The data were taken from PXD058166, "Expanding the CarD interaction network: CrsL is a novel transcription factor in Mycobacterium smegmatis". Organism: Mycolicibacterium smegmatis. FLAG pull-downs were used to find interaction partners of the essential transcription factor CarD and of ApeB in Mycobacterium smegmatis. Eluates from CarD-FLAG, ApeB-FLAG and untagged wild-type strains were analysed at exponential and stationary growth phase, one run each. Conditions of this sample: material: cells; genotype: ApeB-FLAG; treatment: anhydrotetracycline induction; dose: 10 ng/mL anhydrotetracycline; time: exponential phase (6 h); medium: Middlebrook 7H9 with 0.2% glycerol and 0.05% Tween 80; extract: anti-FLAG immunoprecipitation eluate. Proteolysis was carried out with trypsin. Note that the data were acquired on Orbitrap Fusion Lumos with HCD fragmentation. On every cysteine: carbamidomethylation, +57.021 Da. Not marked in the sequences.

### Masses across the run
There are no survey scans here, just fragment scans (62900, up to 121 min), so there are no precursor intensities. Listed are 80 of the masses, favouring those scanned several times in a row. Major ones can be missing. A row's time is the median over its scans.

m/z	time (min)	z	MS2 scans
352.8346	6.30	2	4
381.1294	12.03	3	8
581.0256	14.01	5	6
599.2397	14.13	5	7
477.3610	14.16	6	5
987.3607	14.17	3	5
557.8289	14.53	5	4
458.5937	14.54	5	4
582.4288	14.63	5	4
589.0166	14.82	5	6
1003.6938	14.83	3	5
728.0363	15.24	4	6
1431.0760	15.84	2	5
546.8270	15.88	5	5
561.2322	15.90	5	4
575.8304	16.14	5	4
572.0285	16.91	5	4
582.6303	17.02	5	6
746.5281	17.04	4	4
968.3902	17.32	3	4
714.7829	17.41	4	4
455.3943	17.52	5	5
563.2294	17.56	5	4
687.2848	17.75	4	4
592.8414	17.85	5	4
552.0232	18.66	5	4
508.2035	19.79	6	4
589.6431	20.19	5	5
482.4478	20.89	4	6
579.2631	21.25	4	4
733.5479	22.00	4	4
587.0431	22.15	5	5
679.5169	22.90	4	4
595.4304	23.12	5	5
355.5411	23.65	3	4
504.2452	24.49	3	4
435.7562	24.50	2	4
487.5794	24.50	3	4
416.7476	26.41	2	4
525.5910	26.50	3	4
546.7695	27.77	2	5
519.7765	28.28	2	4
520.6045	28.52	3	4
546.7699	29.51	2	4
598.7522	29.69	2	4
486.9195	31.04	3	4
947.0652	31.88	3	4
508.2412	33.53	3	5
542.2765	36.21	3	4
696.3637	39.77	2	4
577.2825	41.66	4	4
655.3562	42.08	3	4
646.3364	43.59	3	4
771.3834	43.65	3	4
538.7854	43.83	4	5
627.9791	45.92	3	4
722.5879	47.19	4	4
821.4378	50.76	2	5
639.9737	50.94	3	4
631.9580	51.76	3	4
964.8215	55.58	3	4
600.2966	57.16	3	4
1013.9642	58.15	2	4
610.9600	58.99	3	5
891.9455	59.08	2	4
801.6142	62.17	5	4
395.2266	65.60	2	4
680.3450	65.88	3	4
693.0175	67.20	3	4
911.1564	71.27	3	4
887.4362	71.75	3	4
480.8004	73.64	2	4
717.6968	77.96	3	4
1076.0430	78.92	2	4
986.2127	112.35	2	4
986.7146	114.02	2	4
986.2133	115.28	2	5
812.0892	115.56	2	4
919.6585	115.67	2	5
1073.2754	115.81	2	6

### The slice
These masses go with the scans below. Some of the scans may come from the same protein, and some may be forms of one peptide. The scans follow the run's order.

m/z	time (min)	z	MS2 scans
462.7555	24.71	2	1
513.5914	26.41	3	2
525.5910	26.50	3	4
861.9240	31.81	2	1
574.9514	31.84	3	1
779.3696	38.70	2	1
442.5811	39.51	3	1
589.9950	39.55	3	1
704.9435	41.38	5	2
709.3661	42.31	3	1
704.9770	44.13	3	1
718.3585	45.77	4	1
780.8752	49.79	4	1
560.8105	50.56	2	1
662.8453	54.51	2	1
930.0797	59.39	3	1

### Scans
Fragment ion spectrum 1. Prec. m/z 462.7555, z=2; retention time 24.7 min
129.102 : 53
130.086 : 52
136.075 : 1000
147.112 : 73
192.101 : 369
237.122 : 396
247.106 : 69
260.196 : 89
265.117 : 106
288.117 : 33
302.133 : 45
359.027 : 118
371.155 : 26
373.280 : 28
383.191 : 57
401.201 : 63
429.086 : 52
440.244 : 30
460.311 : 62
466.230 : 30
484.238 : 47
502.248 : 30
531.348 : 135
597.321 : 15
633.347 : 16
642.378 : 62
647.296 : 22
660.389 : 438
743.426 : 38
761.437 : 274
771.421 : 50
Matched peaks: {"y1": 147.112, "y2": 260.196, "y3": 373.280, "y4": 460.311, "y5": 531.348, "y6": 660.389, "y7": 761.437, "b2": 265.117, "y1-H2O": 129.102, "y1-NH3": 130.086, "y6-H2O": 642.378, "y7-H2O": 743.426, "b2-H2O": 247.106, "b6-H2O": 647.296, "a2": 237.122, "int EAS": 288.117, "int TEA": 302.133, "int EASL": 401.201, "imm. Y": 136.075}
Match: YTEASLIK
Estimated confidence: 99%

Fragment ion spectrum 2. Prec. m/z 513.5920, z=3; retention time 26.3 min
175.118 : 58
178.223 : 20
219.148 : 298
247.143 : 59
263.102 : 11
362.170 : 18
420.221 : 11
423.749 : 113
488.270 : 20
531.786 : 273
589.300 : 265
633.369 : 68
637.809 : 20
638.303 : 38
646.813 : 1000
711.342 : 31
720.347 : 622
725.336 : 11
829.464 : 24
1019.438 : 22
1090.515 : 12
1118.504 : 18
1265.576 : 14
Matched peaks: {"y1": 175.118, "y5": 633.369, "y7++": 423.749, "y8++": 488.270, "y9++": 531.786, "y10++": 589.300, "y11++": 646.813, "y12++": 720.347, "b2": 247.143, "b3": 362.170, "b11": 1265.576, "y3-NH3": 420.221, "y7-NH3": 829.464, "y11-H2O++": 637.809, "y11-NH3++": 638.303, "y12-H2O++": 711.342, "a2": 219.148, "int FD": 263.102}
Match: VFDDSEGRPVYVR
Estimated confidence: 99%

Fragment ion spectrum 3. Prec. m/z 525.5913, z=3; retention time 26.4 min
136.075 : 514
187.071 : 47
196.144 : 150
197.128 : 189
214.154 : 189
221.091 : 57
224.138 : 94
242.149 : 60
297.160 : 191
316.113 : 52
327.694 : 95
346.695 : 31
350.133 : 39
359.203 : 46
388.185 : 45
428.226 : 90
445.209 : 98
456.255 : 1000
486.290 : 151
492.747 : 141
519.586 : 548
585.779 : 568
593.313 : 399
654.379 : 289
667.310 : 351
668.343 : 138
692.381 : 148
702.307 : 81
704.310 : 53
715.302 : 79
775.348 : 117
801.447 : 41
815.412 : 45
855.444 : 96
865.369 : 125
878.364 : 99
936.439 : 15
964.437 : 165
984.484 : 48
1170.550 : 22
Matched peaks: {"y3": 359.203, "y4": 456.255, "y5": 593.313, "y5++": 297.160, "y6": 692.381, "y6++": 346.695, "y7": 855.444, "y7++": 428.226, "y8": 984.484, "y8++": 492.747, "y10": 1170.550, "y10++": 585.779, "y11++": 667.310, "b2": 242.149, "b2-H2O": 224.138, "b3-NH3": 388.185, "b4-NH3": 445.209, "b6-H2O": 702.307, "b7-H2O": 865.369, "b8-H2O": 964.437, "a2": 214.154, "precursor-H2O+++": 519.586, "int GE": 187.071, "int YG": 221.091, "int GEE": 316.113, "int YGE": 350.133, "imm. Y": 136.075}
Match: QLYGEEYVHPSPR
Estimated confidence: 99%

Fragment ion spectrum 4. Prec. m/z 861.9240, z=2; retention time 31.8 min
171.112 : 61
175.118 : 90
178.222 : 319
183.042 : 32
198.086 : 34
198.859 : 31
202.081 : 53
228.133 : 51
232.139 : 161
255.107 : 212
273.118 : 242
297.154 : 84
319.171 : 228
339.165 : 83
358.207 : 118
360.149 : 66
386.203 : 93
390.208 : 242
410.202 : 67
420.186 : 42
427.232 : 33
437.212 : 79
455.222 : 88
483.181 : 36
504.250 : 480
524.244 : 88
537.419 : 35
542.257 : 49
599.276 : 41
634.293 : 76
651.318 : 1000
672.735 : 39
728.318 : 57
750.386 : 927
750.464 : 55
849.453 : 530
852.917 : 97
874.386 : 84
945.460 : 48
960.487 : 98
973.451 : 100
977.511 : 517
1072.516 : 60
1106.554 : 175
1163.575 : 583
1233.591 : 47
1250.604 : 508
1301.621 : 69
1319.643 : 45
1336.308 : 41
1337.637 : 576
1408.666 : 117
Matched peaks: {"y1": 175.118, "y2": 232.139, "y3": 319.171, "y4": 390.208, "y5": 504.250, "y6": 651.318, "y7": 750.386, "y8": 849.453, "y9": 977.511, "y10": 1106.554, "y11": 1163.575, "y12": 1250.604, "y13": 1337.637, "y14": 1408.666, "b2": 171.112, "b3": 228.133, "b5": 386.203, "b10": 874.386, "b11": 973.451, "b12": 1072.516, "y6-NH3": 634.293, "y9-NH3": 960.487, "b4-H2O": 297.154, "b6-H2O": 455.222, "b7-H2O": 542.257, "b8-H2O": 599.276, "b9-H2O": 728.318, "a5": 358.207, "a11": 945.460, "precursor-H2O++": 852.917, "int GGS": 202.081, "int NAS-H2O": 255.107, "int NAS": 273.118, "int FNAS": 420.186}
Match: IGGSASSGEQVVFNASGR
Estimated confidence: 99%

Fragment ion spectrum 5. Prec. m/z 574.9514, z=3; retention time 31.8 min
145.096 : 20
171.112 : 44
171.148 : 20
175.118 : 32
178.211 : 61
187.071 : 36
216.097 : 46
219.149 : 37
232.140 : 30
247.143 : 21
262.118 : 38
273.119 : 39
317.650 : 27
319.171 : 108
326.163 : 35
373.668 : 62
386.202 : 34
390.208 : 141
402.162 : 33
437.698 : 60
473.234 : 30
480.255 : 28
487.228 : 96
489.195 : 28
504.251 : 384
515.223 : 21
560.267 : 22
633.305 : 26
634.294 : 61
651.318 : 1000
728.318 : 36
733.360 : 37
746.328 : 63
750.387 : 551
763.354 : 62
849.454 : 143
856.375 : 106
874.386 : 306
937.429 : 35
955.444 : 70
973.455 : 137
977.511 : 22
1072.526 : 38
The same neutral mass as scan 4, at another charge and at about the same time. Recurring here: scan 4's y2, y3, y4, y5, y6, y7, y8 and y9.
Matched peaks: {"y1": 175.118, "y2": 232.140, "y3": 319.171, "y4": 390.208, "y5": 504.251, "y6": 651.318, "y6++": 326.163, "y7": 750.387, "y8": 849.454, "y9": 977.511, "b2": 171.112, "b5": 386.202, "b6": 473.234, "b7": 560.267, "b9": 746.328, "b10": 874.386, "b11": 973.455, "b12": 1072.526, "y5-NH3": 487.228, "y6-H2O": 633.305, "y6-NH3": 634.294, "y6-NH3++": 317.650, "y7-NH3": 733.360, "y9-H2O++": 480.255, "b9-H2O": 728.318, "b10-H2O": 856.375, "b11-H2O": 955.444, "int GE": 187.071, "int GSA": 216.097, "int VF-CO": 219.149, "int VF": 247.143, "int FN": 262.118, "int NAS": 273.119, "int SGEQ": 402.162}
Match: IGGSASSGEQVVFNASGR
Estimated confidence: 99%

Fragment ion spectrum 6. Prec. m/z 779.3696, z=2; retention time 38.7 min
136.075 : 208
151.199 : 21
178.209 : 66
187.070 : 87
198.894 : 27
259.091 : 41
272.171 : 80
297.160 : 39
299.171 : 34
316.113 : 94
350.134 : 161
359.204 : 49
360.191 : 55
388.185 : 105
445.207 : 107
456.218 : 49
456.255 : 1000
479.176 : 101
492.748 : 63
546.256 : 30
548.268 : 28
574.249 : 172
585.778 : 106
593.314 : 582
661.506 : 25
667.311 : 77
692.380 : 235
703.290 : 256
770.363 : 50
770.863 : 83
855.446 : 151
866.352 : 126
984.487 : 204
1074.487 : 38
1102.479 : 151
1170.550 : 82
Relative to scan 3, the neutral mass is about 17.03 Da lighter. The peaks in common include that scan's y5, y6, y7, y8, y8++, y10, y10++ and y11++.
Matched peaks: {"y2": 272.171, "y3": 359.204, "y4": 456.255, "y5": 593.314, "y6": 692.380, "y7": 855.446, "y8": 984.487, "y8++": 492.748, "y10": 1170.550, "y10++": 585.778, "y11++": 667.311, "b3": 388.185, "b4": 445.207, "b5": 574.249, "b6": 703.290, "b7": 866.352, "b9": 1102.479, "y9-H2O++": 548.268, "a3": 360.191, "a5": 546.256, "a9": 1074.487, "precursor-H2O++": 770.363, "int GE": 187.070, "int EE": 259.091, "int GEE": 316.113, "int YGE": 350.134, "int YGEE": 479.176, "imm. Y": 136.075, "precursor-H2O++ isotope": 770.863}
Match: (-17.03)-QLYGEEYVHPSPR
Estimated confidence: 99%

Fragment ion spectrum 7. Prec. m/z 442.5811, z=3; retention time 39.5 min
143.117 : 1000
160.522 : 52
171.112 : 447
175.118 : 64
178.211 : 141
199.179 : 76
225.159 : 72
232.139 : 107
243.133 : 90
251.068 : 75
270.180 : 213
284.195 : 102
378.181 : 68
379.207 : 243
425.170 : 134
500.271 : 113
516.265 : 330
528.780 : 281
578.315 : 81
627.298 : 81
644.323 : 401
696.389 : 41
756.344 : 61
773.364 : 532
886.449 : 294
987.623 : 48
Matched peaks: {"y1": 175.118, "y2": 232.139, "y3": 379.207, "y4": 516.265, "y5": 644.323, "y6": 773.364, "y7": 886.449, "y8++": 500.271, "y9++": 528.780, "y10++": 578.315, "b2": 171.112, "b3": 270.180, "y5-NH3": 627.298, "y6-NH3": 756.344, "y6-H2O++": 378.181, "a2": 143.117, "int LE": 243.133, "int GLL": 284.195}
Match: AVVGLLEQHFGR
Estimated confidence: 99%

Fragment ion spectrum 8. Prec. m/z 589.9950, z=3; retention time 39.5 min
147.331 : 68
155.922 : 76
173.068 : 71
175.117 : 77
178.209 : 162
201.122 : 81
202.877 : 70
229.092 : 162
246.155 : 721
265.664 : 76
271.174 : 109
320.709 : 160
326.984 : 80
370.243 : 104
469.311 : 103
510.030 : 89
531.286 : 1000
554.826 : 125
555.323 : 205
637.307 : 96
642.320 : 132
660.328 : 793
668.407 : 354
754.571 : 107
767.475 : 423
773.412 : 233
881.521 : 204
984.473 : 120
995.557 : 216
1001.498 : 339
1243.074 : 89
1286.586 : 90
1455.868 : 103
Matched peaks: {"y1": 175.117, "y2": 246.155, "y5": 531.286, "y6": 660.328, "y7": 773.412, "y10": 1001.498, "b6": 555.323, "b7": 668.407, "b8": 767.475, "b10": 881.521, "b11": 995.557, "b12++": 554.826, "y6-H2O": 642.320, "y10-NH3": 984.473, "int GGN": 229.092, "int LKQ": 370.243, "int KQLV": 469.311}
Match: AGGLKQLVGGNLEGIDAR
Estimated confidence: 99%

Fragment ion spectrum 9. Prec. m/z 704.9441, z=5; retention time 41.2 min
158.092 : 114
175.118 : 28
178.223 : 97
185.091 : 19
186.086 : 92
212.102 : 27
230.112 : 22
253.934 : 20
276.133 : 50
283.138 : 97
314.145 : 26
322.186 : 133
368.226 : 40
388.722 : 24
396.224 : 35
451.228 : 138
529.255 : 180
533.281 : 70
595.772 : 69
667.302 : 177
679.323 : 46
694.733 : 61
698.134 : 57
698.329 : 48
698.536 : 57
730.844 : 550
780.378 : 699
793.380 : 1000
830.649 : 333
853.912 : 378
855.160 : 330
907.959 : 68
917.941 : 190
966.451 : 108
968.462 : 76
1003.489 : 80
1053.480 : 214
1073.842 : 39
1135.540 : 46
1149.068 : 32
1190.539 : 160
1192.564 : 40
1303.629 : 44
Matched peaks: {"y1": 175.118, "y2": 322.186, "y3": 451.228, "y5": 667.302, "y8": 966.451, "y9": 1053.480, "y10": 1190.539, "y10++": 595.772, "y11": 1303.629, "y14++": 793.380, "y14+++": 529.255, "b2": 186.086, "b3": 314.145, "b14++": 730.844, "b15++": 780.378, "b16++": 853.912, "b17++": 917.941, "b18++": 968.462, "y22-NH3++": 1192.564, "a2": 158.092, "int QT-H2O": 212.102, "int QT": 230.112, "int FQ": 276.133, "int PGQ": 283.138, "int PGQL": 396.224, "int PGQLH": 533.281}
Match: NAQEAHEAIRPAGDVFQTPGQLHSALDTDEFR
Estimated confidence: 90%

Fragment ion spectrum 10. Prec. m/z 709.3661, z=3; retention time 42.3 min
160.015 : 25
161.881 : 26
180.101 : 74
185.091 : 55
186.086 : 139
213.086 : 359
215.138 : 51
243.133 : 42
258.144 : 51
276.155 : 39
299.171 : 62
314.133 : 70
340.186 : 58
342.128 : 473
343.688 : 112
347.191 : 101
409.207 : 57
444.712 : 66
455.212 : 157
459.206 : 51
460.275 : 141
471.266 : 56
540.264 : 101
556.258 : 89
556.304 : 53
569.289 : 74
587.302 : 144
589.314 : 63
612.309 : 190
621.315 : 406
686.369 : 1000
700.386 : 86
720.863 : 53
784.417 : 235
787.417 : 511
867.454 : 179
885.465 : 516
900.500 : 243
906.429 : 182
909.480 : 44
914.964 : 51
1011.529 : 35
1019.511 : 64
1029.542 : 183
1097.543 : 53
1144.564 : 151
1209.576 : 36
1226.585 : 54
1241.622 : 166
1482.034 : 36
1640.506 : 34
Matched peaks: {"y2": 276.155, "y3": 347.191, "y4": 460.275, "y5": 589.314, "y6": 686.369, "y6++": 343.688, "y7": 787.417, "y8": 900.500, "y9": 1029.542, "y10": 1144.564, "y11": 1241.622, "y11++": 621.315, "b2": 186.086, "b3": 299.171, "b5": 556.304, "b7": 784.417, "b8": 885.465, "b10": 1097.543, "b11": 1226.585, "b13++": 720.863, "y2-H2O": 258.144, "y9-H2O": 1011.529, "y11-H2O++": 612.309, "y18-NH3++": 1019.511, "b8-H2O": 867.454, "int PD-CO": 185.091, "int PD": 213.086, "int LT": 215.138, "int EL": 243.133, "int TPD": 314.133, "int PEL": 340.186, "int PDE": 342.128, "int PDEL": 455.212, "int EDLT": 459.206, "int PELAE": 540.264, "int PDELT": 556.258}
Match: ANLKEDLTPDELTPELAEK
Estimated confidence: 99%

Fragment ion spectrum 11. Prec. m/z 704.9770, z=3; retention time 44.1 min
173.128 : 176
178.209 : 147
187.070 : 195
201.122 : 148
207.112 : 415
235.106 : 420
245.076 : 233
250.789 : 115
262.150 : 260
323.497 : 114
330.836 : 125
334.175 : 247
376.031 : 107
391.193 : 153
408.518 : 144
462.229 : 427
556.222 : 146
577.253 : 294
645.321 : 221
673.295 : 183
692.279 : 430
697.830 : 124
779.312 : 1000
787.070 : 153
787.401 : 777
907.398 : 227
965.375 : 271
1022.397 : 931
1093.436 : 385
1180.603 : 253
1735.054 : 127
Matched peaks: {"y2": 262.150, "y3": 391.193, "y4": 462.229, "y5": 577.253, "y6": 692.279, "y7": 779.312, "y9": 965.375, "y10": 1022.397, "y11": 1093.436, "b2": 235.106, "b3": 334.175, "b8": 907.398, "b6-H2O": 645.321, "a2": 207.112, "int SI-CO": 173.128, "int GE": 187.070, "int SI": 201.122, "int DE": 245.076}
Match: AYVESIDELAGGESDDAESR
Estimated confidence: 99%

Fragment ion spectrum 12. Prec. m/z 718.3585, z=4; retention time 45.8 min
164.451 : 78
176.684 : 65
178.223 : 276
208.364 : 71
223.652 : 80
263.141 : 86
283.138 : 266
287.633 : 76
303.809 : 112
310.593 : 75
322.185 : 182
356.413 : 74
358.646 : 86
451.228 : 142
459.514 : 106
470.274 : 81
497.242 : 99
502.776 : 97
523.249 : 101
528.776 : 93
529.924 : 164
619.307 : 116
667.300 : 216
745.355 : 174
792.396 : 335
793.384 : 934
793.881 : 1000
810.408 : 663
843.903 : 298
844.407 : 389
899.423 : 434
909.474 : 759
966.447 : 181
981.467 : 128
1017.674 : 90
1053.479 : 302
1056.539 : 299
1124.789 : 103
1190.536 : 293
Against scan 9, the neutral mass is about 650.28 Da lighter. The peaks in common include scan 9's y2, y3, y5, y8, y9, y10 and y14++. Shifted by that mass, divided by the ion's charge: scan 9's b16++ to 528.776 (b10++ here).
Matched peaks: {"y2": 322.185, "y3": 451.228, "y5": 667.300, "y8": 966.447, "y9": 1053.479, "y10": 1190.536, "y14++": 793.384, "y15++": 843.903, "y17++": 981.467, "b4": 470.274, "b8": 810.408, "b9": 909.474, "b10": 1056.539, "b10++": 528.776, "b25+++": 899.423, "b8-H2O": 792.396, "int PGQ": 283.138, "y14++ isotope": 793.881, "y15++ isotope": 844.407}
Match: EAIRPAGDVFQTPGQLHSALDTDEFR
Estimated confidence: 99%

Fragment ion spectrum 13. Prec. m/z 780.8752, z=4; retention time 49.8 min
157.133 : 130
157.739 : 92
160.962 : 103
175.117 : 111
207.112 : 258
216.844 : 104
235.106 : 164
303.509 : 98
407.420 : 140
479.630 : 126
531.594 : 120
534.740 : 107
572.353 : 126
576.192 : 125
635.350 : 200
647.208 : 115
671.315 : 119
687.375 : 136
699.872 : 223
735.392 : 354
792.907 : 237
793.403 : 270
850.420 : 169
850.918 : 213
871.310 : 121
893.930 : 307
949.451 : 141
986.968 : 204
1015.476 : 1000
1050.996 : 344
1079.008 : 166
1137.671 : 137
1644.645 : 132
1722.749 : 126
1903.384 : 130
Matched peaks: {"y1": 175.117, "y11++": 635.350, "y12++": 699.872, "y13++": 735.392, "y14++": 792.907, "y15++": 850.420, "y16++": 893.930, "y18++": 986.968, "y19++": 1015.476, "y20++": 1050.996, "b2": 235.106, "b17": 1722.749, "y17-H2O++": 949.451, "a2": 207.112, "y14++ isotope": 793.403, "y15++ isotope": 850.918}
Match: AYVESIDELAGGESDDAESRLPNLTQGQR
Estimated confidence: 90%

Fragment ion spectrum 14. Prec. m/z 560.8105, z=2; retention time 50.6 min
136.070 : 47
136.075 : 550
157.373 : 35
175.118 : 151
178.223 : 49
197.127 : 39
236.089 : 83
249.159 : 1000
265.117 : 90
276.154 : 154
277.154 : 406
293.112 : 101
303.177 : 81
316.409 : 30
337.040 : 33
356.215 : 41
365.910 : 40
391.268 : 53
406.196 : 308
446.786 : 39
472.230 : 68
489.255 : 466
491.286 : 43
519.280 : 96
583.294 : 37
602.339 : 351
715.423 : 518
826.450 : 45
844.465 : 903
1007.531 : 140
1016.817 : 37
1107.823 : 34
Matched peaks: {"y1": 175.118, "y2": 303.177, "y3": 489.255, "y4": 602.339, "y5": 715.423, "y6": 844.465, "y7": 1007.531, "b2": 277.154, "b3": 406.196, "b4": 519.280, "y3-NH3": 472.230, "y6-H2O": 826.450, "a2": 249.159, "a4": 491.286, "int YE-CO": 265.117, "int YE": 293.112, "int ELI": 356.215, "imm. Y": 136.075}
Match: LYELIWQR
Estimated confidence: 99%

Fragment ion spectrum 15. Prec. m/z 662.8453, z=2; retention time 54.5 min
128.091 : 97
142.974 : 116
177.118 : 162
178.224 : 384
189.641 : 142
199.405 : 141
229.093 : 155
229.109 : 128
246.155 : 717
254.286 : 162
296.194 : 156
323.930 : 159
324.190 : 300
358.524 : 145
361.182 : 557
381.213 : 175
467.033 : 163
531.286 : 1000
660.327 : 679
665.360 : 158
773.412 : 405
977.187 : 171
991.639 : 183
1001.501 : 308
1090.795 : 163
Compared with scan 8, this peptide measures about 443.29 Da lighter. The peaks in common include scan 8's y2, y5, y6, y7 and y10. Shifted by that mass: scan 8's b8 to 324.190 (b3 here).
Matched peaks: {"y2": 246.155, "y3": 361.182, "y5": 531.286, "y6": 660.327, "y7": 773.412, "y10": 1001.501, "b3": 324.190, "b4": 381.213, "b7": 665.360, "a3": 296.194, "int GGN": 229.093}
Match: (-17.03)-QLVGGNLEGIDAR
Estimated confidence: 99%

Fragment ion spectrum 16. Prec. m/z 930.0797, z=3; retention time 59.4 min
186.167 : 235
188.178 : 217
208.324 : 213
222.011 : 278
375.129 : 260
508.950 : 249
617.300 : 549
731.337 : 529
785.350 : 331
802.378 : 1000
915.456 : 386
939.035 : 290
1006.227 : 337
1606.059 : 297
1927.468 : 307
Matched peaks: {"y5": 617.300, "y6": 731.337, "y7": 802.378, "y8": 915.456, "y7-NH3": 785.350}
Match: LVDYDFTAAM(+15.99)EDELDEIANGQEQR
Estimated confidence: 60%

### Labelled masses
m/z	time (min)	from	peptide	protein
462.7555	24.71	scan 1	YTEASLIK	topA
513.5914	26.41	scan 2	VFDDSEGRPVYVR	topA
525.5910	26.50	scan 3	QLYGEEYVHPSPR	topA
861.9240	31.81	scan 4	IGGSASSGEQVVFNASGR	topA
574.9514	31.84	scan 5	IGGSASSGEQVVFNASGR	topA
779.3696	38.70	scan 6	(-17.03)-QLYGEEYVHPSPR	topA
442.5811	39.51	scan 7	AVVGLLEQHFGR	topA
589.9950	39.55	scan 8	AGGLKQLVGGNLEGIDAR	topA
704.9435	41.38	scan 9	NAQEAHEAIRPAGDVFQTPGQLHSALDTDEFR	topA
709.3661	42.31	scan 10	ANLKEDLTPDELTPELAEK	topA
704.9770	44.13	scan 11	AYVESIDELAGGESDDAESR	topA
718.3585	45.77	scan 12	EAIRPAGDVFQTPGQLHSALDTDEFR	topA
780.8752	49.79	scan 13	AYVESIDELAGGESDDAESRLPNLTQGQR	topA
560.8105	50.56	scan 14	LYELIWQR	topA
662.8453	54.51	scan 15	(-17.03)-QLVGGNLEGIDAR	topA
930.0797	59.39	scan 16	LVDYDFTAAM(+15.99)EDELDEIANGQEQR (uncertain)	topA, if the peptide is right

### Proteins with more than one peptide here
- Scans 1, 2, 3, 4, 5, 6, 7, 8, 9, 10, 11, 12, 13, 14 and 15: 13 peptides of DNA topoisomerase 1 (topA, A0R5D9). These scans cover residues 361-373, 381-420, 438-455, 465-493, 512-519, 560-571, 617-634, 641-653 and 679-697 of its 936 residues. Scan 16 may belong here too.